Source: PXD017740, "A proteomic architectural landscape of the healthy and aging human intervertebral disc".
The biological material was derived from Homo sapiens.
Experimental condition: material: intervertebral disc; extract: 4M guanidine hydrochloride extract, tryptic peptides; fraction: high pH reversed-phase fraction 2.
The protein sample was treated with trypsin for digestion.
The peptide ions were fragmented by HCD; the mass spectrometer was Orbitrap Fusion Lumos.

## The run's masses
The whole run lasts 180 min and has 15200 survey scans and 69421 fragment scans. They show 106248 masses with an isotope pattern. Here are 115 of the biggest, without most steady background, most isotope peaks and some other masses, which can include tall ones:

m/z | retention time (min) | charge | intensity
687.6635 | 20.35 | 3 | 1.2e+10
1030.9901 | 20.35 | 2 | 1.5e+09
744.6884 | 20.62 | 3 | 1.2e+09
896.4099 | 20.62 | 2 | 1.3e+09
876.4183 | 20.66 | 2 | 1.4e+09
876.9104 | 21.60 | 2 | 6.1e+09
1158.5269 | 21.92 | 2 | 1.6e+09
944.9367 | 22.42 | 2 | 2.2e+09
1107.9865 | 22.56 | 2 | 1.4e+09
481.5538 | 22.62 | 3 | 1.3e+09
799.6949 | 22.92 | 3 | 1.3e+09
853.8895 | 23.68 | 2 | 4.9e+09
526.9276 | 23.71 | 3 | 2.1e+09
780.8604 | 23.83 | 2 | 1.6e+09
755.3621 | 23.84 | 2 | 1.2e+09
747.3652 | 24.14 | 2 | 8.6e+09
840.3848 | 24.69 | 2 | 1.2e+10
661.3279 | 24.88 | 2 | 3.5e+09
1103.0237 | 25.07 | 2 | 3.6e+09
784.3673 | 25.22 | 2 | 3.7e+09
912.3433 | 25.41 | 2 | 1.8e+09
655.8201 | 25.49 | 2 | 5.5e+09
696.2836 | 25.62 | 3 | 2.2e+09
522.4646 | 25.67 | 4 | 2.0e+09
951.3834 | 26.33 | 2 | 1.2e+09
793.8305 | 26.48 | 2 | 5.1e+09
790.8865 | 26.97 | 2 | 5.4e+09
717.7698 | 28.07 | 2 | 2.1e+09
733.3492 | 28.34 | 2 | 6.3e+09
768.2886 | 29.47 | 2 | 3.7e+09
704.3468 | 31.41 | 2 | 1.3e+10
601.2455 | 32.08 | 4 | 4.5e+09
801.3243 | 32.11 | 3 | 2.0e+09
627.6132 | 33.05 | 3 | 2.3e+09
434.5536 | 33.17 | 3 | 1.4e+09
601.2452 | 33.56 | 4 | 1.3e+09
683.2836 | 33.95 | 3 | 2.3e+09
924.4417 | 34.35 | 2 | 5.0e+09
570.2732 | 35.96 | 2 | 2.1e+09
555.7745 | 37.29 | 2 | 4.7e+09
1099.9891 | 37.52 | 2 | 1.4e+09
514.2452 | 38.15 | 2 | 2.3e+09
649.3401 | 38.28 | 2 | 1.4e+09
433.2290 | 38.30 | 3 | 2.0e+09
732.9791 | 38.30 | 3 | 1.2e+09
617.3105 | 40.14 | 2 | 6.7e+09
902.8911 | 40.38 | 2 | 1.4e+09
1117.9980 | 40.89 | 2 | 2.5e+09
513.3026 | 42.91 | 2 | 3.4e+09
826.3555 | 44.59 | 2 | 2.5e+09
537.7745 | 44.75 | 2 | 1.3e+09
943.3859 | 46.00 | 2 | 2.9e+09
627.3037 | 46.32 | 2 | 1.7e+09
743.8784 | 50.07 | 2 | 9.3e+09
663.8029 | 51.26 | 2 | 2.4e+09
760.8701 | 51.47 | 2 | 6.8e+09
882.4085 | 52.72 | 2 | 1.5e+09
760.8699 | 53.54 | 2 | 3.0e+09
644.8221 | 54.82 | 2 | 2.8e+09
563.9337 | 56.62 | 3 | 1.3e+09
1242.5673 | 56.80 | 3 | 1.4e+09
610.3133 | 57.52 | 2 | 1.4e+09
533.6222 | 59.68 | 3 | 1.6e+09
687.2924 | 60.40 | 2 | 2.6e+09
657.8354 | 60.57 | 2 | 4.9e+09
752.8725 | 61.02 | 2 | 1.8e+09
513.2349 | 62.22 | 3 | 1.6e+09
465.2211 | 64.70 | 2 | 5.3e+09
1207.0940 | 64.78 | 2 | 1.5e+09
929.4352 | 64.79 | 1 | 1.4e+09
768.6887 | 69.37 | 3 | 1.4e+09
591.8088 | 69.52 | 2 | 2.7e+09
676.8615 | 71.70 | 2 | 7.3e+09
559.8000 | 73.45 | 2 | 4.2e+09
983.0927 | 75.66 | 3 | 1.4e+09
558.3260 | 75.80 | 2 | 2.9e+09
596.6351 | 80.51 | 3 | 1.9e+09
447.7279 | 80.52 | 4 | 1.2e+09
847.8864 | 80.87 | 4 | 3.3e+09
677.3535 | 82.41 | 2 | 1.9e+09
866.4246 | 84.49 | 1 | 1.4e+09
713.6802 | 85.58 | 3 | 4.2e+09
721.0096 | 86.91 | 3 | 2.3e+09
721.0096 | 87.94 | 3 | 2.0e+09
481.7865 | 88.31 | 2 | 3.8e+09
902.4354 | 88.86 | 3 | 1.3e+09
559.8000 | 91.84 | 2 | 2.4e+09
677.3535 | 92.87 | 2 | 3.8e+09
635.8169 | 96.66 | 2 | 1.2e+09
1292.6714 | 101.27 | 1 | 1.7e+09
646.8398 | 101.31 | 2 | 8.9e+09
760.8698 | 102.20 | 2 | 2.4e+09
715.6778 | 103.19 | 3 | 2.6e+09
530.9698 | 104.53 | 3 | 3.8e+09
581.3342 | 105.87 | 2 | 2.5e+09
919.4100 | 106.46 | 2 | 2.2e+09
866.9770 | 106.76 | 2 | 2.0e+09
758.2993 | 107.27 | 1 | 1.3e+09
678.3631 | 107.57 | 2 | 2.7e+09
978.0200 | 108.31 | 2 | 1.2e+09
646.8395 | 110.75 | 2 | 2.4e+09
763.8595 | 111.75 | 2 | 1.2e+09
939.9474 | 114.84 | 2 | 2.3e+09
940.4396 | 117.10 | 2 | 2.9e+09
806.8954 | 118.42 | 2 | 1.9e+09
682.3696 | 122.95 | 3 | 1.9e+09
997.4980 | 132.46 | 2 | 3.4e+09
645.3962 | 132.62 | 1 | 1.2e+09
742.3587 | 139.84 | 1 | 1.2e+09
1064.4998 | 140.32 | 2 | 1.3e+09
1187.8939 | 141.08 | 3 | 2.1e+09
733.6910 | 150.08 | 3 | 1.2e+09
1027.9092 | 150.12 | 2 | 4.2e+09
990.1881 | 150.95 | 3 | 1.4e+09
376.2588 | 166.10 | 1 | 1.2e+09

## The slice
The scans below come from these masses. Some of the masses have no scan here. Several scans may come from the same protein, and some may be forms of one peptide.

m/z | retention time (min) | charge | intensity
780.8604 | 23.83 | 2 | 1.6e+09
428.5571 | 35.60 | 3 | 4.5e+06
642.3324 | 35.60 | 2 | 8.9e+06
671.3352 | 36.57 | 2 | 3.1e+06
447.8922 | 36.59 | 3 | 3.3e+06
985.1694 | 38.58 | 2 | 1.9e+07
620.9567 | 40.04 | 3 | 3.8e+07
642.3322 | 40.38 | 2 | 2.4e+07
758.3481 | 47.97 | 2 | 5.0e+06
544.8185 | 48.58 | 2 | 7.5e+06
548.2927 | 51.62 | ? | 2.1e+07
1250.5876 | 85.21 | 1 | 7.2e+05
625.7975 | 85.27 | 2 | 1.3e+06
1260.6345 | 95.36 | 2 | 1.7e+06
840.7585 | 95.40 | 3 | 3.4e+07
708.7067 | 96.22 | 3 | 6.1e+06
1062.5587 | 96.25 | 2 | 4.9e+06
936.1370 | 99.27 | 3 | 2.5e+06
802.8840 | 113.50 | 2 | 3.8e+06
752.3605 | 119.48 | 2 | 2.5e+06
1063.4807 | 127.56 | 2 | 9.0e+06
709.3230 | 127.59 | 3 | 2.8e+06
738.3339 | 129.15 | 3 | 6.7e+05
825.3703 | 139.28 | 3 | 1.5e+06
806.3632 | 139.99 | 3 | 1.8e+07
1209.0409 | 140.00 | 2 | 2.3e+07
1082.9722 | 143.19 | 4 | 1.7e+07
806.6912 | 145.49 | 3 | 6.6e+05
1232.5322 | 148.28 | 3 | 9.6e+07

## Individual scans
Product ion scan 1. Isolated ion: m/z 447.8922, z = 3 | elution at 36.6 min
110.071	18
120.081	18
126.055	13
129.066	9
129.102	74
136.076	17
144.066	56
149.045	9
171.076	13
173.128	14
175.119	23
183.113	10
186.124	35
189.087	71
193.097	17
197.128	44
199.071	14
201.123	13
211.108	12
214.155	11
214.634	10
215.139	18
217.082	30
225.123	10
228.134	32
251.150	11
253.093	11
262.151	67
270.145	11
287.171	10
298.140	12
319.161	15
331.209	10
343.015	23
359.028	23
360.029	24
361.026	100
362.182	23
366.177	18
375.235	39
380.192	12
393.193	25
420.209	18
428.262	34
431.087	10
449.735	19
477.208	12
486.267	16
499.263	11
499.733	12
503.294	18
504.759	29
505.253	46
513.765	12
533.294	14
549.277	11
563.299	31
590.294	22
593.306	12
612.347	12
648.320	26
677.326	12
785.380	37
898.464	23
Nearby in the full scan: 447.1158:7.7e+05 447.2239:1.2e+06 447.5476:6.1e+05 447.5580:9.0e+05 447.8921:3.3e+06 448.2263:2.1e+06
Plausible peptides:
1. DTVQIHDITGKD, 99%
From: Fibrinogen gamma chain (FGG, P02679)
Annotated peaks: 319.161 y3; 420.209 y4; 533.294 y5; 648.320 y6; 785.380 y7; 393.193 y7^2; 898.464 y8; 449.735 y8^2; 513.765 y9^2; 563.299 y10^2; 217.082 b2; 504.759 y9-H2O^2; 505.253 y9-NH3^2; 199.071 b2-H2O; 298.140 b3-H2O; 677.326 b6-NH3; 189.087 a2; 287.171 internal TGK; 366.177 internal IHD; 110.071 imm(H)

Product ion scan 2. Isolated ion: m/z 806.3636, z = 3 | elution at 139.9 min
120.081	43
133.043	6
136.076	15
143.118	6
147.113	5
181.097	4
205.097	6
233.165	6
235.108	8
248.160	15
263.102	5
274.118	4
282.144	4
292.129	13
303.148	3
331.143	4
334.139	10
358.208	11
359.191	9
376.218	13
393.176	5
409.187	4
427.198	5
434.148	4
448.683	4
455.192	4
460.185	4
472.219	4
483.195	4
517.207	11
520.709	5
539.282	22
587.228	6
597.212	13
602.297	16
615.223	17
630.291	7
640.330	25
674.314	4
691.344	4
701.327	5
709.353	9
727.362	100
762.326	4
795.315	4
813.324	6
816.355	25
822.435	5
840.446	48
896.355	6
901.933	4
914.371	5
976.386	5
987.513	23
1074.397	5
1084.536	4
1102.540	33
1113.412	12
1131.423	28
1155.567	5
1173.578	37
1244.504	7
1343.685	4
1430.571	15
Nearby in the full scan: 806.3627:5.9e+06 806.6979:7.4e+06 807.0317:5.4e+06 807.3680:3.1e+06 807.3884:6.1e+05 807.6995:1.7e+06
Plausible peptides:
1. FGSYC(+57.02)PTTC(+57.02)GIADFLSTYQTK, 99%
From: Fibrinogen gamma chain (FGG, P02679)
Annotated peaks: 147.113 y1; 248.160 y2; 376.218 y3; 539.282 y4; 640.330 y5; 727.362 y6; 840.446 y7; 987.513 y8; 1102.540 y9; 1173.578 y10; 1343.685 y12; 901.933 y16^2; 205.097 b2; 292.129 b3; 455.192 b4; 615.223 b5; 813.324 b7; 914.371 b8; 1074.397 b9; 1131.423 b10; 1244.504 b11; 1430.571 b13; 358.208 y3-H2O; 359.191 y3-NH3; 709.353 y6-H2O; 822.435 y7-H2O; 1084.536 y9-H2O; 1155.567 y10-H2O; 274.118 b3-H2O; 597.212 b5-H2O; 795.315 b7-H2O; 896.355 b8-H2O; 1113.412 b10-H2O; 427.198 a4; 587.228 a5; 235.108 internal DF-CO; 263.102 internal DF; 331.143 internal C(+57.02)GI; 334.139 internal ADF; 393.176 internal TYQ; 460.185 internal C(+57.02)PTT; 517.207 internal PTTC(+57.02)G; 630.291 internal PTTC(+57.02)GI; 120.081 imm(F); 133.043 imm(C(cam)); 136.076 imm(Y)

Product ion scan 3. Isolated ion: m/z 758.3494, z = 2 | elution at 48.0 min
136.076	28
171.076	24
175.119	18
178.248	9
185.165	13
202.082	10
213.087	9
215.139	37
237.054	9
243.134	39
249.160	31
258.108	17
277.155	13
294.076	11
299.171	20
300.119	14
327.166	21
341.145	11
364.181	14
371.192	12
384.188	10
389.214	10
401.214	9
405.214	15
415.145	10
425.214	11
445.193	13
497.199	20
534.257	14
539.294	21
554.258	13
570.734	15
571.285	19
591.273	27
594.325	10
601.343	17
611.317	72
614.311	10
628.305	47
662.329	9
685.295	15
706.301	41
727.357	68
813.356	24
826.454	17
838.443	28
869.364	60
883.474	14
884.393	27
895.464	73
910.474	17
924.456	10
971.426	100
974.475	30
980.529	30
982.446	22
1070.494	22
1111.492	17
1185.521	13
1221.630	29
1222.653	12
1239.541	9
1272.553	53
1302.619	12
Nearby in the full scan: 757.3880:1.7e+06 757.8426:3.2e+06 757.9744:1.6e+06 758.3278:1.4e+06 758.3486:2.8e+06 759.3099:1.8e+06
Plausible peptides:
1. YLQEIYN(+0.98)SN(+0.98)NQK, 95%
From: Fibrinogen gamma chain (FGG, P02679)
Annotated peaks: 389.214 y3; 591.273 y5; 706.301 y6; 869.364 y7; 982.446 y8; 1111.492 y9; 1239.541 y10; 277.155 b2; 405.214 b3; 534.257 b4; 249.160 a2; 136.076 imm(Y)

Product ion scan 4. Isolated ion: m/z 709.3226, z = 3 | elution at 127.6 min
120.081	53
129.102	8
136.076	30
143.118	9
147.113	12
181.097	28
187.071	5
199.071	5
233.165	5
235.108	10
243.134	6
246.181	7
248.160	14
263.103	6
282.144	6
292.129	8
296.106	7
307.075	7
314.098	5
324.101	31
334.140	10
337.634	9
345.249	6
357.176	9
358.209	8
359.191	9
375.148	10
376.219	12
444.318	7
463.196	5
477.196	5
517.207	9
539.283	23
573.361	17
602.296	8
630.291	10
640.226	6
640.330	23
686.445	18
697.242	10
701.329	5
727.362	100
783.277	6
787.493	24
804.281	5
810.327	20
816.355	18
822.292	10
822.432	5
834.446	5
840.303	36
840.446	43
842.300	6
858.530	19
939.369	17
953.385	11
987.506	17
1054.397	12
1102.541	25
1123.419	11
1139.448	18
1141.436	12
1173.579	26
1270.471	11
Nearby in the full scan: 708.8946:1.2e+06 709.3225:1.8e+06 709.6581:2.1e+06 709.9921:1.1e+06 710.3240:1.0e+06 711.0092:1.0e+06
Against scan 2, the neutral mass is about 291.12 Da lighter. Recurring here: that scan's y3, y4, y5, y6, y7, y8, y9 and y10. Shifted by that mass: scan 2's b5 to 324.101 (b2 here), b9 to 783.277 (b6 here), b10 to 840.303 (b7 here), b11 to 953.385 (b8 here), b13 to 1139.448 (b10 here).
Plausible peptides:
1. YC(+57.02)PTTC(+57.02)GIADFLSTYQTK, 99%
From: Fibrinogen gamma chain (FGG, P02679)
Annotated peaks: 147.113 y1; 248.160 y2; 376.219 y3; 539.283 y4; 640.330 y5; 727.362 y6; 840.446 y7; 987.506 y8; 1102.541 y9; 1173.579 y10; 324.101 b2; 783.277 b6; 840.303 b7; 953.385 b8; 1139.448 b10; 129.102 y1-H2O; 358.209 y3-H2O; 359.191 y3-NH3; 822.432 y7-H2O; 822.292 b7-H2O; 296.106 a2; 187.071 internal AD; 235.108 internal DF-CO; 263.103 internal DF; 292.129 internal YQ; 334.140 internal ADF; 357.176 internal GIAD; 517.207 internal PTTC(+57.02)G; 630.291 internal PTTC(+57.02)GI; 120.081 imm(F); 136.076 imm(Y)

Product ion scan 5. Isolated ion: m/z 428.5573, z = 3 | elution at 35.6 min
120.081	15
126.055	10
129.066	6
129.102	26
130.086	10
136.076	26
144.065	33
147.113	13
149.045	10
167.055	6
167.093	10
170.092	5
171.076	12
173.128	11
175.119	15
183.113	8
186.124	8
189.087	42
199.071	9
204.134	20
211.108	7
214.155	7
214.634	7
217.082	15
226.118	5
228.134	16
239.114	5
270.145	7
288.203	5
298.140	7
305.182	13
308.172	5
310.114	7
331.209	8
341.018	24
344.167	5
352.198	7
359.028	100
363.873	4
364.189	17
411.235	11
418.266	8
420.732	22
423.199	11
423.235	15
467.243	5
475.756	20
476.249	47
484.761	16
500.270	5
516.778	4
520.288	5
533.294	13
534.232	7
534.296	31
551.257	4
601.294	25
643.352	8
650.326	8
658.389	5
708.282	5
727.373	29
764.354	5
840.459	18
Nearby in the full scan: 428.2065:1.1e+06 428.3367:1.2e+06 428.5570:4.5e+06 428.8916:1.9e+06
Relative to scan 1, this peptide measures about 58.00 Da lighter. Recurring here: scan 1's b2. Shifted by that mass, divided by the ion's charge: scan 1's y7 to 727.373 (y6 here), y7^2 to 364.189 (y6^2 here), y8 to 840.459 (y7 here), y8^2 to 420.732 (y7^2 here), y9^2 to 484.761 (y8^2 here).
Plausible peptides:
1. DTVQIH(+57.02)DITGK, 75%
From: Fibrinogen gamma chain (FGG, P02679), if the peptide is right
Annotated peaks: 147.113 y1; 204.134 y2; 305.182 y3; 418.266 y4; 533.294 y5; 727.373 y6; 364.189 y6^2; 840.459 y7; 420.732 y7^2; 484.761 y8^2; 534.296 y9^2; 217.082 b2; 129.102 y1-H2O; 130.086 y1-NH3; 186.124 y2-H2O; 475.756 y8-H2O^2; 476.249 y8-NH3^2; 199.071 b2-H2O; 298.140 b3-H2O; 189.087 a2; 423.199 internal IH(+57.02)D; 551.257 internal QIH(+57.02)D

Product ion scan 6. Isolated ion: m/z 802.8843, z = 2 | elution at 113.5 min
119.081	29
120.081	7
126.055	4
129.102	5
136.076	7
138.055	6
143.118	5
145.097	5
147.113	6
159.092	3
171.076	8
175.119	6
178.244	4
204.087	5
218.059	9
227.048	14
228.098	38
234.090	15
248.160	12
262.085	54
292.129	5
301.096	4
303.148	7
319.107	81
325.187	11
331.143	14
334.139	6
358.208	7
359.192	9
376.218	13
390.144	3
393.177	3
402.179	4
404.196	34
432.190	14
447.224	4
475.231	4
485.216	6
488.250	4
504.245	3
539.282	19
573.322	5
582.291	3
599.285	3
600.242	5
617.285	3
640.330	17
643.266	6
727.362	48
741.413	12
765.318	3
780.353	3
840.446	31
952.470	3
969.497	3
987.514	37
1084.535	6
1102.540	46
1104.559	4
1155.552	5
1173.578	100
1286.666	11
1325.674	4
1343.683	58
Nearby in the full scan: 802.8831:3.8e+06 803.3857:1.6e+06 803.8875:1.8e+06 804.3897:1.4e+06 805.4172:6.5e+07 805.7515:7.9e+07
Relative to scan 4, the neutral mass is about 521.19 Da lighter. Shared peaks include scan 4's y3, y4, y5, y6, y7, y8, y9 and y10. Shifted by that mass: scan 4's b6 to 262.085 (b2 here), b7 to 319.107 (b3 here), b8 to 432.190 (b4 here).
Plausible peptides:
1. TC(+57.02)GIADFLSTYQTK, 99%
From: Fibrinogen gamma chain (FGG, P02679)
Annotated peaks: 147.113 y1; 248.160 y2; 376.218 y3; 539.282 y4; 640.330 y5; 727.362 y6; 840.446 y7; 987.514 y8; 1102.540 y9; 1173.578 y10; 1286.666 y11; 1343.683 y12; 262.085 b2; 319.107 b3; 432.190 b4; 765.318 b7; 129.102 y1-H2O; 358.208 y3-H2O; 359.192 y3-NH3; 969.497 y8-H2O; 1084.535 y9-H2O; 1325.674 y12-H2O; 301.096 b3-H2O; 485.216 b5-H2O; 600.242 b6-H2O; 234.090 a2; 404.196 a4; 218.059 internal C(+57.02)G; 292.129 internal YQ; 331.143 internal C(+57.02)GI; 334.139 internal ADF; 393.177 internal TYQ; 402.179 internal C(+57.02)GIA; 447.224 internal IADF; 120.081 imm(F); 136.076 imm(Y)

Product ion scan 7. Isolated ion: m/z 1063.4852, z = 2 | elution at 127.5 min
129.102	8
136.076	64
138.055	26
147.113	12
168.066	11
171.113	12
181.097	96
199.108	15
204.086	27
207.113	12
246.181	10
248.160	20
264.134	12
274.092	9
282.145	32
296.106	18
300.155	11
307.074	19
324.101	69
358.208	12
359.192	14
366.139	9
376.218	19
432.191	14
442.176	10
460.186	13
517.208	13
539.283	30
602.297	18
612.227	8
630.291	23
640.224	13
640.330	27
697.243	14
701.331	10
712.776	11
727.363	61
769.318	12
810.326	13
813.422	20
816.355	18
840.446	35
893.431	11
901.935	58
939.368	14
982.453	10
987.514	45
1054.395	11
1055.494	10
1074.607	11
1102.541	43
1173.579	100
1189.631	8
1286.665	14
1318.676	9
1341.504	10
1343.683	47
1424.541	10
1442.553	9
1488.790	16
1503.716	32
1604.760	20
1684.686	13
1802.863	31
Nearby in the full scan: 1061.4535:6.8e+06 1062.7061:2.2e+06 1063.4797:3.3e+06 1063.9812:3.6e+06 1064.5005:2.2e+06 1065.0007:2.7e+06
Same neutral mass as scan 4, in a different charge state and at about the same time. Shared peaks include that scan's y3, y4, y5, y6, y7, y8, y9 and y10.
Plausible peptides:
1. YC(+57.02)PTTC(+57.02)GIADFLSTYQTK, 99%
From: Fibrinogen gamma chain (FGG, P02679)
Annotated peaks: 147.113 y1; 248.160 y2; 376.218 y3; 539.283 y4; 640.330 y5; 727.363 y6; 840.446 y7; 987.514 y8; 1102.541 y9; 1173.579 y10; 1286.665 y11; 1343.683 y12; 1503.716 y13; 1604.760 y14; 1802.863 y16; 901.935 y16^2; 324.101 b2; 129.102 y1-H2O; 358.208 y3-H2O; 359.192 y3-NH3; 296.106 a2; 171.113 internal GI; 181.097 internal PT-H2O; 199.108 internal PT; 282.145 internal PTT-H2O; 300.155 internal PTT; 432.191 internal TC(+57.02)GI; 460.186 internal C(+57.02)PTT; 517.208 internal PTTC(+57.02)G; 630.291 internal PTTC(+57.02)GI; 136.076 imm(Y)

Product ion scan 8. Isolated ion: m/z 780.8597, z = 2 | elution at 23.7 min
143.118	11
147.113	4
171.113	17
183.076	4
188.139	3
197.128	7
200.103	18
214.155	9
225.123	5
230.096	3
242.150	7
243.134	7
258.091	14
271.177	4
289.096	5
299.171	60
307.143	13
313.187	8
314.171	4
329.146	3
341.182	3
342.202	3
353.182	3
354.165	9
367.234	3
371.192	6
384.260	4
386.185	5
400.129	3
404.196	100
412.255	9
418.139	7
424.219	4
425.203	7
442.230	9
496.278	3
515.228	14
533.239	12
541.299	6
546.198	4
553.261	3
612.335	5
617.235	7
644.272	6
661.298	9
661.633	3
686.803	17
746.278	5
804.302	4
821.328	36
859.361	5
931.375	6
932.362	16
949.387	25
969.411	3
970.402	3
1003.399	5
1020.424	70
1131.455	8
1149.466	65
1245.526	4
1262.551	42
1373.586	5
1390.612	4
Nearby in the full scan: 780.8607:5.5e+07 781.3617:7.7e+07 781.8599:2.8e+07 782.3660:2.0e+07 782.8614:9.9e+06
Plausible peptides:
1. VAQLEAQC(+57.02)QEPC(+57.02)K, 99%
From: Fibrinogen gamma chain (FGG, P02679)
Annotated peaks: 147.113 y1; 307.143 y2; 404.196 y3; 533.239 y4; 661.298 y5; 821.328 y6; 949.387 y7; 1020.424 y8; 1149.466 y9; 1262.551 y10; 1390.612 y11; 171.113 b2; 299.171 b3; 412.255 b4; 541.299 b5; 612.335 b6; 386.185 y3-H2O; 515.228 y4-H2O; 644.272 y5-NH3; 804.302 y6-NH3; 931.375 y7-H2O; 932.362 y7-NH3; 1003.399 y8-NH3; 1131.455 y9-H2O; 1245.526 y10-NH3; 1373.586 y11-NH3; 686.803 y11-H2O^2; 143.118 a2; 271.177 a3; 384.260 a4; 200.103 internal AQ; 214.155 internal QL-CO; 225.123 internal LE-H2O; 230.096 internal PC(+57.02)-CO; 242.150 internal QL; 243.134 internal LE; 258.091 internal PC(+57.02); 289.096 internal QC(+57.02); 313.187 internal AQL; 314.171 internal LEA; 329.146 internal EAQ; 353.182 internal QLE-H2O; 371.192 internal QLE; 400.129 internal C(+57.02)QE-H2O; 418.139 internal C(+57.02)QE; 442.230 internal AQLE; 546.198 internal QC(+57.02)QE

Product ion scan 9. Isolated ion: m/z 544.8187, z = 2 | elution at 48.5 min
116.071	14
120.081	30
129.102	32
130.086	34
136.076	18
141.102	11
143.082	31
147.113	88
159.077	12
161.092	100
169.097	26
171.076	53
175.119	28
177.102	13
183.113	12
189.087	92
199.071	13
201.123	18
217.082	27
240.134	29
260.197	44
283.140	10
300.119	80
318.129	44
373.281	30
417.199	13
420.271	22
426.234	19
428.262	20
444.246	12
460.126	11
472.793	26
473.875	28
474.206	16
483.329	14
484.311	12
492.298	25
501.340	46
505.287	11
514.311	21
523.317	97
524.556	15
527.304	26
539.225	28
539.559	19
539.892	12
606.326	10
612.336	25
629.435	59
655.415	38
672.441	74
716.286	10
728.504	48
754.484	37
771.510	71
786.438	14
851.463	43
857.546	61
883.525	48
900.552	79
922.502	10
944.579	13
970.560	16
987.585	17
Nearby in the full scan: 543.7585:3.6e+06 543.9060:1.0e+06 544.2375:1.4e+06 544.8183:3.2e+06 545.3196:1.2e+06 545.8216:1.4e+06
Plausible peptides:
1. TSEVK(+43.01)QLIK, 90%
From: Fibrinogen gamma chain (FGG, P02679)
Annotated peaks: 147.113 y1; 260.197 y2; 373.281 y3; 501.340 y4; 672.441 y5; 771.510 y6; 900.552 y7; 987.585 y8; 189.087 b2; 318.129 b3; 417.199 b4; 129.102 y1-H2O; 130.086 y1-NH3; 483.329 y4-H2O; 484.311 y4-NH3; 655.415 y5-NH3; 754.484 y6-NH3; 883.525 y7-NH3; 970.560 y8-NH3; 171.076 b2-H2O; 300.119 b3-H2O; 161.092 a2; 199.071 internal SE-H2O; 217.082 internal SE

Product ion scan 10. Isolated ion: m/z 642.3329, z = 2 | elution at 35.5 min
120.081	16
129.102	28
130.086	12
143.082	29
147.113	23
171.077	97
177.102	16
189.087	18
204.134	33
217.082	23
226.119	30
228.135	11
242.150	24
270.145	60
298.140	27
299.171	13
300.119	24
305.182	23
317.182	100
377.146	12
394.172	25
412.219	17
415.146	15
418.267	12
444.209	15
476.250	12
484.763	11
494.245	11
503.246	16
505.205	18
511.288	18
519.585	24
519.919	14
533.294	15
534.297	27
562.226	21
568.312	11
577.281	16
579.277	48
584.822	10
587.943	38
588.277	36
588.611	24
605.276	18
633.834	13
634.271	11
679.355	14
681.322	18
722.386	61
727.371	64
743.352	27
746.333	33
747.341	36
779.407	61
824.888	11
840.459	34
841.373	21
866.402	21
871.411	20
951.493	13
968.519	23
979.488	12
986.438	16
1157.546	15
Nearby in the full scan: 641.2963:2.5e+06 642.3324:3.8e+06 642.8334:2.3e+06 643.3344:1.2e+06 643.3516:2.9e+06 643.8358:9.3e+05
Relative to scan 1, the neutral mass is about 58.00 Da lighter. The peaks in common include scan 1's b2. Shifted by that mass, divided by the ion's charge: that scan's y7 to 727.371 (y6 here), y8 to 840.459 (y7 here), y9^2 to 484.763 (y8^2 here), y10^2 to 534.297 (y9^2 here).
Plausible peptides:
1. DTVQIH(+57.02)DITGK, 90%
From: Fibrinogen gamma chain (FGG, P02679)
Annotated peaks: 147.113 y1; 204.134 y2; 305.182 y3; 418.267 y4; 533.294 y5; 727.371 y6; 840.459 y7; 968.519 y8; 484.763 y8^2; 534.297 y9^2; 584.822 y10^2; 217.082 b2; 444.209 b4; 866.402 b7; 979.488 b8; 129.102 y1-H2O; 130.086 y1-NH3; 412.219 y7-NH3^2; 951.493 y8-NH3; 476.250 y8-NH3^2; 298.140 b3-H2O; 189.087 a2

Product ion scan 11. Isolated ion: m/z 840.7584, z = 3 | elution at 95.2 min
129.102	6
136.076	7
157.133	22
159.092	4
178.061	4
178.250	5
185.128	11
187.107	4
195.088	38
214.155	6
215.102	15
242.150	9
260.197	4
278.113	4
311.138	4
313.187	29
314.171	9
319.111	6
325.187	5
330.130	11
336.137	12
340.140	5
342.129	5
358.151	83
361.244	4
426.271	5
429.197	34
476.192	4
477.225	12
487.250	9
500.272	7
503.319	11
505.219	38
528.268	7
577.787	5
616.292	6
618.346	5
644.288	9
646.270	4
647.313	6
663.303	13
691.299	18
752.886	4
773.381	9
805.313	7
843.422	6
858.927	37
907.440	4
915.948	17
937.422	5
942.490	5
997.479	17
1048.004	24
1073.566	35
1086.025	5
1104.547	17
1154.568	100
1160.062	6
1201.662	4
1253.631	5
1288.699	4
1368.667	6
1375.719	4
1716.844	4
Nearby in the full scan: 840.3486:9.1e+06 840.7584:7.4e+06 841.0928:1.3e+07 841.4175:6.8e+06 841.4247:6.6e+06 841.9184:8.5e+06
Plausible peptides:
1. AIQLTYNPDESSKPNMIDAATLK, 99%
From: Fibrinogen gamma chain (FGG, P02679)
Annotated peaks: 260.197 y2; 361.244 y3; 503.319 y5; 618.346 y6; 1073.566 y10; 1201.662 y11; 1288.699 y12; 1375.719 y13; 752.886 y14^2; 1716.844 y16; 858.927 y16^2; 915.948 y17^2; 997.479 y18^2; 1048.004 y19^2; 1104.547 y20^2; 185.128 b2; 313.187 b3; 426.271 b4; 129.102 y1-H2O; 907.440 y17-NH3^2; 1160.062 y21-NH3^2; 157.133 a2; 342.129 internal PDE; 644.288 internal PDESSK; 136.076 imm(Y)

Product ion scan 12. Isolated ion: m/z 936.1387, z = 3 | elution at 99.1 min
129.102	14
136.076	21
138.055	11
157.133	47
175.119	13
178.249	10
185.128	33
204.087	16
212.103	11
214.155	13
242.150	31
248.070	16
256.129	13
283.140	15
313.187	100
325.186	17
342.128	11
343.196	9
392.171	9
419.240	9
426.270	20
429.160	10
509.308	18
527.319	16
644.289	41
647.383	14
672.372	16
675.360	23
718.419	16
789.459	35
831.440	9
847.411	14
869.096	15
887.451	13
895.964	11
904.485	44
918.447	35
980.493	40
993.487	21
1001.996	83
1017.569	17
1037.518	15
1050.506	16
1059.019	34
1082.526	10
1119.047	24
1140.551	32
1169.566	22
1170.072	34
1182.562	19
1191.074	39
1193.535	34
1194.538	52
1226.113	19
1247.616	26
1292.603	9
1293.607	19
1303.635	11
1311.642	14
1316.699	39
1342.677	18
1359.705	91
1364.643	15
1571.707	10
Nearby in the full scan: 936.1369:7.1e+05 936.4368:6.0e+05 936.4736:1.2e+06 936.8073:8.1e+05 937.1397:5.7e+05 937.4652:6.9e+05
Compared with scan 11, this peptide measures about 286.14 Da heavier. Recurring here: that scan's b2, b3 and b4. Moved by the same mass, divided by the ion's charge: scan 11's y3 to 647.383 (y5 here), y5 to 789.459 (y7 here), y6 to 904.485 (y8 here), y10 to 1359.705 (y12 here), y14^2 to 895.964 (y16^2 here).
Plausible peptides:
1. AIQLTYNPDESSKPNMIDAATLK(+43.01)SR, 65%
From: Fibrinogen gamma chain (FGG, P02679), if the peptide is right
Annotated peaks: 175.119 y1; 647.383 y5; 718.419 y6; 789.459 y7; 904.485 y8; 1017.569 y9; 1359.705 y12; 831.440 y15^2; 895.964 y16^2; 1001.996 y18^2; 1059.019 y19^2; 1140.551 y20^2; 1191.074 y21^2; 1247.616 y22^2; 1311.642 y23^2; 185.128 b2; 313.187 b3; 426.270 b4; 527.319 b5; 887.451 y8-NH3; 1342.677 y12-NH3; 993.487 y18-NH3^2; 1050.506 y19-NH3^2; 1182.562 y21-NH3^2; 509.308 b5-H2O; 672.372 b6-H2O; 157.133 a2; 212.103 internal NP; 214.155 internal IQ-CO; 242.150 internal IQ; 325.186 internal QLT-H2O; 342.128 internal PDE; 343.196 internal QLT; 429.160 internal PDES; 644.289 internal PDESSK; 136.076 imm(Y)

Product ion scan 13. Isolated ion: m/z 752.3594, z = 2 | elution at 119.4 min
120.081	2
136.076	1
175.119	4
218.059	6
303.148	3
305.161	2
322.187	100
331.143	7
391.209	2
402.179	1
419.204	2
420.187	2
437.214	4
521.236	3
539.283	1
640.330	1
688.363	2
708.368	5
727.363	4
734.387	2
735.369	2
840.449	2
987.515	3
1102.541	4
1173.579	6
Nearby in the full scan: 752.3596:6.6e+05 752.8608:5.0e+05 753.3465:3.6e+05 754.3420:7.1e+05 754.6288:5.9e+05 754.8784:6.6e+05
Relative to scan 6, this peptide measures about 101.05 Da lighter. Recurring here: that scan's y4, y5, y6, y7, y8, y9 and y10. Shifted by that mass: that scan's b3 to 218.059 (b2 here), b4 to 331.143 (b3 here).
Plausible peptides:
1. C(+57.02)GIADFLSTYQTK, 99%
From: Fibrinogen gamma chain (FGG, P02679)
Annotated peaks: 539.283 y4; 640.330 y5; 727.363 y6; 840.449 y7; 987.515 y8; 1102.541 y9; 1173.579 y10; 218.059 b2; 331.143 b3; 402.179 b4; 303.148 a3; 120.081 imm(F); 136.076 imm(Y)

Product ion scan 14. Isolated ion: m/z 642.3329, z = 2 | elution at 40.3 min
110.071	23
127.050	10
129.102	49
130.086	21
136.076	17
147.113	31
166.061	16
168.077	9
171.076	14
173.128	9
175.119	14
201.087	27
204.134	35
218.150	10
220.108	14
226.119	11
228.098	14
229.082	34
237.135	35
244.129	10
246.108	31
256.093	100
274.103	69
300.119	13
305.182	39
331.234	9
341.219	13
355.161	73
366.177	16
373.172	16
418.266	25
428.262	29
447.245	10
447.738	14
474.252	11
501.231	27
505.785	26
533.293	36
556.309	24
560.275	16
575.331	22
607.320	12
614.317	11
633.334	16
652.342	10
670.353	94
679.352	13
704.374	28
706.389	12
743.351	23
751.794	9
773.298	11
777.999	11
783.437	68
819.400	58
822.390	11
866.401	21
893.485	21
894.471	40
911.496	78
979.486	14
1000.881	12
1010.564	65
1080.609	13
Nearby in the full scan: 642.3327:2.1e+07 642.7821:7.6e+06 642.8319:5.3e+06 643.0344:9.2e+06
The same precursor as scan 10, but 5 min later. A modification may sit on another residue here, which would move the fragments between the two sites. Shared peaks include scan 10's b7, b8, y1, y2, y3, y4 and y5.
Plausible peptides:
1. (+57.02)-DTVQIHDITGK, 85%
From: Fibrinogen gamma chain (FGG, P02679)
Annotated peaks: 147.113 y1; 204.134 y2; 305.182 y3; 418.266 y4; 533.293 y5; 670.353 y6; 783.437 y7; 911.496 y8; 1010.564 y9; 505.785 y9^2; 556.309 y10^2; 274.103 b2; 373.172 b3; 501.231 b4; 614.317 b5; 866.401 b7; 979.486 b8; 129.102 y1-H2O; 130.086 y1-NH3; 652.342 y6-H2O; 893.485 y8-H2O; 894.471 y8-NH3; 447.245 y8-H2O^2; 447.738 y8-NH3^2; 256.093 b2-H2O; 355.161 b3-H2O; 560.275 b10-H2O^2; 246.108 a2; 633.334 p-H2O^2; 341.219 internal VQI; 366.177 internal IHD; 110.071 imm(H)

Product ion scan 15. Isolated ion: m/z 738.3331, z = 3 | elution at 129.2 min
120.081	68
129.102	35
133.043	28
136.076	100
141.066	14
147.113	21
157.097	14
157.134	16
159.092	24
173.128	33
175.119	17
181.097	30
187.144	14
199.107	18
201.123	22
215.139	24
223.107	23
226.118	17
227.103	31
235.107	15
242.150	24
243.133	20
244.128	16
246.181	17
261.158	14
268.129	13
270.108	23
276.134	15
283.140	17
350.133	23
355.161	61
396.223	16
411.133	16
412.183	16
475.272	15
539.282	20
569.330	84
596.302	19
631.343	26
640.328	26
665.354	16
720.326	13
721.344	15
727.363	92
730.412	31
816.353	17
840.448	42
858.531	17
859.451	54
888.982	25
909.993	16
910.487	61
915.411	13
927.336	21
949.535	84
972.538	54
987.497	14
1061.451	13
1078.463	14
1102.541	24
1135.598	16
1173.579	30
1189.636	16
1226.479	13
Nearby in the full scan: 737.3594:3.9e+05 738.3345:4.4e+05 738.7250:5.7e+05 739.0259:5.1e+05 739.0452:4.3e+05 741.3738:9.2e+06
Relative to scan 7, this peptide measures about 87.02 Da heavier. The peaks in common include that scan's y1, y4, y5, y6, y7, y9 and y10. Moved by the same mass: scan 7's b2 to 411.133 (b3 here).
Plausible peptides:
1. SYC(+57.02)PTTC(+57.02)GIADFLSTYQTK, 99%
From: Fibrinogen gamma chain (FGG, P02679)
Annotated peaks: 147.113 y1; 539.282 y4; 640.328 y5; 727.363 y6; 840.448 y7; 1102.541 y9; 1173.579 y10; 411.133 b3; 927.336 b8; 1226.479 b11; 129.102 y1-H2O; 223.107 a2; 242.150 internal GIA; 120.081 imm(F); 133.043 imm(C(cam)); 136.076 imm(Y)

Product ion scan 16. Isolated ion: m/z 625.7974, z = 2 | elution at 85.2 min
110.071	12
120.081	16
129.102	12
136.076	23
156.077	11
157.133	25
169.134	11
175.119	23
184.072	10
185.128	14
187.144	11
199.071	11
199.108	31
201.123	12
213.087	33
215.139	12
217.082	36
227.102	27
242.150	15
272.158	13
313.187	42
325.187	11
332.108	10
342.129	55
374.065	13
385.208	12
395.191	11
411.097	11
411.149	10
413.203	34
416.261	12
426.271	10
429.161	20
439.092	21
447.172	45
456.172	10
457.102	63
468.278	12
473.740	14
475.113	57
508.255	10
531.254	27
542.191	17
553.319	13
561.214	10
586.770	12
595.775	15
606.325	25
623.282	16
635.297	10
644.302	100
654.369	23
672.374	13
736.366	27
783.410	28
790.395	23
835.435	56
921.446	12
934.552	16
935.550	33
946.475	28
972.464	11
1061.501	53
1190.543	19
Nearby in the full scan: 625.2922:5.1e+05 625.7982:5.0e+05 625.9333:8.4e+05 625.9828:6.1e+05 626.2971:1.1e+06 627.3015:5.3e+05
Against scan 11, this peptide measures about 1269.67 Da lighter. The peaks in common include scan 11's b2, b3 and b4. Moved by the same mass: that scan's y16 to 447.172 (y4 here).
Plausible peptides:
1. AIQLTYNPDES, 99%
From: Fibrinogen gamma chain (FGG, P02679)
Annotated peaks: 447.172 y4; 561.214 y5; 185.128 b2; 313.187 b3; 426.271 b4; 217.082 y2-H2O; 332.108 y3-H2O; 429.161 y4-H2O; 672.374 b6-H2O; 157.133 a2; 136.076 imm(Y)

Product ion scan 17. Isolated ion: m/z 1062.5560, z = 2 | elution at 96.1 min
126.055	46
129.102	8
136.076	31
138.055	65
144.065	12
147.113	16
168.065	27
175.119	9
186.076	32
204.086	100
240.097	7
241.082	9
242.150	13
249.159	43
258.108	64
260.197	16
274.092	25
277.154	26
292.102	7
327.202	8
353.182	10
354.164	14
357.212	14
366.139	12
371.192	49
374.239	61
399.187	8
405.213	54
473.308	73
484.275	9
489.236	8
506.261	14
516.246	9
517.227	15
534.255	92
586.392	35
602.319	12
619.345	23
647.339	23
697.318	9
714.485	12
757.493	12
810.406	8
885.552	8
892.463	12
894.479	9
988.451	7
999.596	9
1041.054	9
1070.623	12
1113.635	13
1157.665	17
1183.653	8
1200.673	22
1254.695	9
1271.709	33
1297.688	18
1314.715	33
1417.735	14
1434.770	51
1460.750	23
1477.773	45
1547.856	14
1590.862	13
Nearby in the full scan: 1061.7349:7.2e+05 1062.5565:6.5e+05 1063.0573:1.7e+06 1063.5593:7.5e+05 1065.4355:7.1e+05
Against scan 3, the neutral mass is about 608.41 Da heavier. Shared peaks include scan 3's b2, b3 and b4. Shifted by that mass: that scan's y6 to 1314.715 (y11 here), y7 to 1477.773 (y12 here), y8 to 1590.862 (y13 here).
Plausible peptides:
1. YLQEIYNSNNQK(+43.01)IVNLK, 90%
From: Fibrinogen gamma chain (FGG, P02679)
Annotated peaks: 147.113 y1; 260.197 y2; 374.239 y3; 473.308 y4; 586.392 y5; 757.493 y6; 885.552 y7; 999.596 y8; 1113.635 y9; 1200.673 y10; 1314.715 y11; 1477.773 y12; 1590.862 y13; 277.154 b2; 405.213 b3; 534.255 b4; 647.339 b5; 810.406 b6; 129.102 y1-H2O; 357.212 y3-NH3; 1183.653 y10-NH3; 1297.688 y11-NH3; 1460.750 y12-NH3; 516.246 b4-H2O; 517.227 b4-NH3; 249.159 a2; 506.261 a4; 619.345 a5; 240.097 internal QE-H2O; 242.150 internal LQ; 258.108 internal QE; 327.202 internal IVN; 353.182 internal LQE-H2O; 371.192 internal LQE; 484.275 internal LQEI; 136.076 imm(Y)

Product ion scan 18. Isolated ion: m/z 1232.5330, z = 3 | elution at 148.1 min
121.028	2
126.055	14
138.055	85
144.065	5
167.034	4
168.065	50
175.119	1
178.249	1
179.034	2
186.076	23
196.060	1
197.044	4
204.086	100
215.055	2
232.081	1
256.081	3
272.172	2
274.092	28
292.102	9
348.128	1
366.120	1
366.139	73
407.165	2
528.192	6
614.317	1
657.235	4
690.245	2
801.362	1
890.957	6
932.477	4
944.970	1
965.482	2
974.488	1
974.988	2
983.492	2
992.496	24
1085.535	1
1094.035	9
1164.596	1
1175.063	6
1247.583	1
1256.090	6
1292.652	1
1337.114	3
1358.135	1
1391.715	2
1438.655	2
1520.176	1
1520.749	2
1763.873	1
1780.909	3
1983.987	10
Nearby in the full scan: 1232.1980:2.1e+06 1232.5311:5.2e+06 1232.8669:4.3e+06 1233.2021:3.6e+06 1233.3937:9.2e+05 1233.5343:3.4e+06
Plausible peptides:
1. DLQSLEDILHQVEN(+1913.68)K selected as M+1, 90%
From: Fibrinogen gamma chain (FGG, P02679)
Annotated peaks: 801.362 b7; 1164.596 b10; 1292.652 b11; 1391.715 b12; 1520.749 b13; 138.055 HexNAc fragment oxonium; 144.065 HexNAc fragment oxonium; 168.065 HexNAc-2H2O oxonium; 186.076 HexNAc-H2O oxonium; 204.086 HexNAc oxonium; 274.092 NeuAc-H2O oxonium; 292.102 NeuAc oxonium; 366.139 HexHexNAc oxonium; 528.192 Hex2HexNAc oxonium; 657.235 HexHexNAcNeuAc oxonium; 890.957 Y0^2; 992.496 Y1^2; 1094.035 Y2^2; 1175.063 Y3^2; 1256.090 Y4^2; 1337.114 Y5^2; 1780.909 Y0; 1983.987 Y1

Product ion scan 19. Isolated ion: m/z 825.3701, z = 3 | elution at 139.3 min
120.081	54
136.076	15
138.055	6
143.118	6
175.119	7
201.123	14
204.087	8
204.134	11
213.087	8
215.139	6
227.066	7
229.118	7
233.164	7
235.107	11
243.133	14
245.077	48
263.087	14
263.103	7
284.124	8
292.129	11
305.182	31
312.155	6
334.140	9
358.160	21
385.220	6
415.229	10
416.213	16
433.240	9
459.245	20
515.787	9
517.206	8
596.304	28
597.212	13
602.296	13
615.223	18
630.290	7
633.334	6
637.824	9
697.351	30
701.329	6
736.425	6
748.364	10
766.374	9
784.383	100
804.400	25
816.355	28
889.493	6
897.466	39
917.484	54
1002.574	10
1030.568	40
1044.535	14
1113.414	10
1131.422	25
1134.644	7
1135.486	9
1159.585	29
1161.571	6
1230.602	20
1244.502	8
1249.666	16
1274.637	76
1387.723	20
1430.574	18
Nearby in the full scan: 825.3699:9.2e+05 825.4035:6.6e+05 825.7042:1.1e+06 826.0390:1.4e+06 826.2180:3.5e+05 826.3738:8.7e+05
Plausible peptides: unknown

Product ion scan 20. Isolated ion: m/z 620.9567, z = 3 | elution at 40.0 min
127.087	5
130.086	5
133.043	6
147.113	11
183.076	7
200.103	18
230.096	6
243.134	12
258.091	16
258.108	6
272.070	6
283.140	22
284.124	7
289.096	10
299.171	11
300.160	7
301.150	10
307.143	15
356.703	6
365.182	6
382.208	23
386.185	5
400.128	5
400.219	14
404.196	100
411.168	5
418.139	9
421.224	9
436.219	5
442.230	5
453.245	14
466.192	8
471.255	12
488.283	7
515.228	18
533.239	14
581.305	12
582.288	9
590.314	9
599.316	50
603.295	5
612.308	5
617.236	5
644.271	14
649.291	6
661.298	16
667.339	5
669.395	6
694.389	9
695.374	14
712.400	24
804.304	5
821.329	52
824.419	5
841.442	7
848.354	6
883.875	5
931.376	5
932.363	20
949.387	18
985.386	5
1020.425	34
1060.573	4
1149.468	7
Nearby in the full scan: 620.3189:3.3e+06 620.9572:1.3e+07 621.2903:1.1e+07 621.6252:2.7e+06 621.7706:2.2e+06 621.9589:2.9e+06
Compared with scan 8, this peptide measures about 300.14 Da heavier. Recurring here: that scan's y2, y3, y4, y5, y6, y7, y8 and y9. Moved by the same mass: scan 8's b2 to 471.255 (b4 here), b3 to 599.316 (b5 here), b4 to 712.400 (b6 here), b5 to 841.442 (b7 here).
Plausible peptides:
1. (+43.01)-EKVAQLEAQC(+57.02)QEPC(+57.02)K, 85%
From: Fibrinogen gamma chain (FGG, P02679)
Annotated peaks: 147.113 y1; 307.143 y2; 404.196 y3; 533.239 y4; 661.298 y5; 821.329 y6; 411.168 y6^2; 949.387 y7; 1020.425 y8; 1149.468 y9; 301.150 b2; 400.219 b3; 471.255 b4; 599.316 b5; 300.160 b5^2; 712.400 b6; 356.703 b6^2; 841.442 b7; 421.224 b7^2; 130.086 y1-NH3; 386.185 y3-H2O; 515.228 y4-H2O; 644.271 y5-NH3; 804.304 y6-NH3; 931.376 y7-H2O; 932.363 y7-NH3; 466.192 y7-H2O^2; 283.140 b2-H2O; 284.124 b2-NH3; 382.208 b3-H2O; 453.245 b4-H2O; 581.305 b5-H2O; 582.288 b5-NH3; 694.389 b6-H2O; 695.374 b6-NH3; 824.419 b7-NH3; 200.103 internal AQ; 230.096 internal PC(+57.02)-CO; 243.134 internal LE; 258.091 internal PC(+57.02); 258.108 internal QE; 289.096 internal QC(+57.02); 299.171 internal VAQ; 400.128 internal C(+57.02)QE-H2O; 418.139 internal C(+57.02)QE; 442.230 internal AQLE; 133.043 imm(C(cam))

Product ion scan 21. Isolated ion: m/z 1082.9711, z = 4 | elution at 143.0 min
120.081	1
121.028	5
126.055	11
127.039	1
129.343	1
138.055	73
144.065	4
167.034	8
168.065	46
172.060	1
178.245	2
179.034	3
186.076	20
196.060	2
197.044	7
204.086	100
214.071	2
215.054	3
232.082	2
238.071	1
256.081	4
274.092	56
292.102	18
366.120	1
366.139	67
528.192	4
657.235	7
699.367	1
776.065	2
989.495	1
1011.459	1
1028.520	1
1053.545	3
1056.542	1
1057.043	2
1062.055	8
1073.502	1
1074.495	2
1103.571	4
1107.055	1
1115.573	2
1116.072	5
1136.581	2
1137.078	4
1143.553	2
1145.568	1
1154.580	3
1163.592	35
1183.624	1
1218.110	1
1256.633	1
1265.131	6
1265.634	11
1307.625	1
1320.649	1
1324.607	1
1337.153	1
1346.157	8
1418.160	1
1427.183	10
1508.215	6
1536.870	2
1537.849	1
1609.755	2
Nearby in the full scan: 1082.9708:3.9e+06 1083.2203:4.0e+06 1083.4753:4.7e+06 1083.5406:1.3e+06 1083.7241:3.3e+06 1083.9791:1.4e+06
Plausible peptides:
1. VDKDLQSLEDILHQVEN(+2204.77)K selected as M+1, 90%
From: Fibrinogen gamma chain (FGG, P02679)
Annotated peaks: 699.367 b6; 1028.520 b9; 1143.553 b10; 1256.633 b11; 138.055 HexNAc fragment oxonium; 144.065 HexNAc fragment oxonium; 168.065 HexNAc-2H2O oxonium; 186.076 HexNAc-H2O oxonium; 204.086 HexNAc oxonium; 274.092 NeuAc-H2O oxonium; 292.102 NeuAc oxonium; 366.139 HexHexNAc oxonium; 528.192 Hex2HexNAc oxonium; 657.235 HexHexNAcNeuAc oxonium; 776.065 Y1^3; 1062.055 Y0^2; 1163.592 Y1^2; 1265.131 Y2^2; 1346.157 Y3^2; 1427.183 Y4^2; 1508.215 Y5^2; 1265.634 Y2^2 isotope

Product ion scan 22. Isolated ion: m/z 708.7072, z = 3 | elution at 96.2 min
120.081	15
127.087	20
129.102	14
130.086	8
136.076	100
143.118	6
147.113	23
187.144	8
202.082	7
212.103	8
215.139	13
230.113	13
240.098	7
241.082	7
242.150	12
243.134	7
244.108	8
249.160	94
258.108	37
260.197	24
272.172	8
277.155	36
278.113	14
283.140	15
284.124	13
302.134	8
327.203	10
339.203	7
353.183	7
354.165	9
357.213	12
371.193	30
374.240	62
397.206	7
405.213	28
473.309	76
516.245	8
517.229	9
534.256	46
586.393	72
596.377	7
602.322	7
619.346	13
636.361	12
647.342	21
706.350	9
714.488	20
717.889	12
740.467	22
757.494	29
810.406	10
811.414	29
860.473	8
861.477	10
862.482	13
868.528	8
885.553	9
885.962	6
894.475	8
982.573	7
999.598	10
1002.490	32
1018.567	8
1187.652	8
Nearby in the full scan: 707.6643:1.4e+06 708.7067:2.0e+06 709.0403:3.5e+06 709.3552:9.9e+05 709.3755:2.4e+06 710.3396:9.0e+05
Same neutral mass as scan 17, at another charge and at about the same time. Shared peaks include that scan's y1, y2, y3, y4, y5, y6, y7 and y8.
Plausible peptides:
1. YLQEIYNSNNQK(+43.01)IVNLK, 90%
From: Fibrinogen gamma chain (FGG, P02679)
Annotated peaks: 147.113 y1; 260.197 y2; 374.240 y3; 473.309 y4; 586.393 y5; 757.494 y6; 885.553 y7; 999.598 y8; 277.155 b2; 405.213 b3; 534.256 b4; 647.342 b5; 810.406 b6; 129.102 y1-H2O; 130.086 y1-NH3; 357.213 y3-NH3; 740.467 y6-NH3; 868.528 y7-NH3; 982.573 y8-NH3; 516.245 b4-H2O; 517.229 b4-NH3; 249.160 a2; 619.346 a5; 202.082 internal NS; 215.139 internal EI-CO; 230.113 internal QE-CO; 240.098 internal QE-H2O; 242.150 internal LQ; 243.134 internal EI; 258.108 internal QE; 278.113 internal YN; 327.203 internal IVN; 353.183 internal LQE-H2O; 371.193 internal LQE; 136.076 imm(Y)

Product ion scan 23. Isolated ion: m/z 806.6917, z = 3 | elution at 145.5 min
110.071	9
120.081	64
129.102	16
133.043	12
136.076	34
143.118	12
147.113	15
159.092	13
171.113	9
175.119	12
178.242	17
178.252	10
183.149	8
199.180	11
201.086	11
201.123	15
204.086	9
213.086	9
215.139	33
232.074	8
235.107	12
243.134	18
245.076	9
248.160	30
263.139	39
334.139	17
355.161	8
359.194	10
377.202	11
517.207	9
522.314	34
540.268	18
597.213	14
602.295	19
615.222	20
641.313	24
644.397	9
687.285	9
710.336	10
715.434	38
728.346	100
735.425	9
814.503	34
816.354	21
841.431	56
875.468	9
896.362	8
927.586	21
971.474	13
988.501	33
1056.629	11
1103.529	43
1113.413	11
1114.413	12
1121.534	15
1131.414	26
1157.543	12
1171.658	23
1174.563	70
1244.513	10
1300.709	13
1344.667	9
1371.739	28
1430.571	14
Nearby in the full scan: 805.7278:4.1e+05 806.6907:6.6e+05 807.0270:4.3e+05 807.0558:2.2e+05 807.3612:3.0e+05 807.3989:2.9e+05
Compared with scan 2, this peptide measures about 0.98 Da heavier. The peaks in common include scan 2's b5, b10, b11, b13, y1 and y2. Shifted by that mass: scan 2's y3 to 377.202, y4 to 540.268, y5 to 641.313, y6 to 728.346, y7 to 841.431.
Plausible peptides:
1. FGSYC(+57.02)PTTC(+57.02)GIADFLSTYQ(+0.98)TK, 99%
From: Fibrinogen gamma chain (FGG, P02679)
Annotated peaks: 147.113 y1; 248.160 y2; 377.202 y3; 540.268 y4; 641.313 y5; 728.346 y6; 841.431 y7; 988.501 y8; 1103.529 y9; 1174.563 y10; 1344.667 y12; 615.222 b5; 1131.414 b10; 1244.513 b11; 1430.571 b13; 129.102 y1-H2O; 359.194 y3-H2O; 710.336 y6-H2O; 971.474 y8-NH3; 1157.543 y10-NH3; 597.213 b5-H2O; 896.362 b8-H2O; 1113.413 b10-H2O; 143.118 internal GI-CO; 171.113 internal GI; 201.123 internal LS; 334.139 internal ADF; 517.207 internal PTTC(+57.02)G; 120.081 imm(F); 133.043 imm(C(cam)); 136.076 imm(Y); 1114.413 b10-H2O isotope

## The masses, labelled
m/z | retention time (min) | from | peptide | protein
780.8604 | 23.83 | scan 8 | VAQLEAQC(+57.02)QEPC(+57.02)K | FGG
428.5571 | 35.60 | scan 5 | DTVQIH(+57.02)DITGK (uncertain) | FGG, if the peptide is right
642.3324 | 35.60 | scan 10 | DTVQIH(+57.02)DITGK | FGG
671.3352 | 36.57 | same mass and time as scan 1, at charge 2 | DTVQIHDITGKD | FGG
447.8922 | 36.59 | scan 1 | DTVQIHDITGKD | FGG
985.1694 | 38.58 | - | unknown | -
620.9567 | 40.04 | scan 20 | (+43.01)-EKVAQLEAQC(+57.02)QEPC(+57.02)K | FGG
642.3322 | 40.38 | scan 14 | (+57.02)-DTVQIHDITGK | FGG
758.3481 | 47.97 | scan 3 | YLQEIYN(+0.98)SN(+0.98)NQK | FGG
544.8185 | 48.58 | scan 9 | TSEVK(+43.01)QLIK | FGG
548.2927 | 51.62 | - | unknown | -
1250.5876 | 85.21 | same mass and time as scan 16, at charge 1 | AIQLTYNPDES | FGG
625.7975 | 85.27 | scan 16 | AIQLTYNPDES | FGG
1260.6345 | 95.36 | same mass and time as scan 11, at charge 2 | AIQLTYNPDESSKPNMIDAATLK | FGG
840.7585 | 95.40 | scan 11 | AIQLTYNPDESSKPNMIDAATLK | FGG
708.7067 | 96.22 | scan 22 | YLQEIYNSNNQK(+43.01)IVNLK | FGG
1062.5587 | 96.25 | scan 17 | YLQEIYNSNNQK(+43.01)IVNLK | FGG
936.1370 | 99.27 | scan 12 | AIQLTYNPDESSKPNMIDAATLK(+43.01)SR (uncertain) | FGG, if the peptide is right
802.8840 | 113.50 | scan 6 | TC(+57.02)GIADFLSTYQTK | FGG
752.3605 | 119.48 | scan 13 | C(+57.02)GIADFLSTYQTK | FGG
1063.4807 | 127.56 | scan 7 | YC(+57.02)PTTC(+57.02)GIADFLSTYQTK | FGG
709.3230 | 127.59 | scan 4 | YC(+57.02)PTTC(+57.02)GIADFLSTYQTK | FGG
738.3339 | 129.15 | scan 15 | SYC(+57.02)PTTC(+57.02)GIADFLSTYQTK | FGG
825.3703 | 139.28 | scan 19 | unknown | -
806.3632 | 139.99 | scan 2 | FGSYC(+57.02)PTTC(+57.02)GIADFLSTYQTK | FGG
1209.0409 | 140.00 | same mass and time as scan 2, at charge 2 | FGSYC(+57.02)PTTC(+57.02)GIADFLSTYQTK | FGG
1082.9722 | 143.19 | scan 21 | VDKDLQSLEDILHQVEN(+2204.77)K selected as M+1 | FGG
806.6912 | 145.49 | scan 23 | FGSYC(+57.02)PTTC(+57.02)GIADFLSTYQ(+0.98)TK | FGG
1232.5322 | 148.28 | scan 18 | DLQSLEDILHQVEN(+1913.68)K selected as M+1 | FGG

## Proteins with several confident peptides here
- Scans 1, 2, 3, 4, 6, 7, 8, 9, 10, 11, 13, 14, 15, 16, 17, 18, 20, 21, 22 and 23: 16 peptides of Fibrinogen gamma chain (FGG, P02679). These scans cover residues 41-111 and 135-178 of its 453 residues. Scans 5 and 12 may belong here too.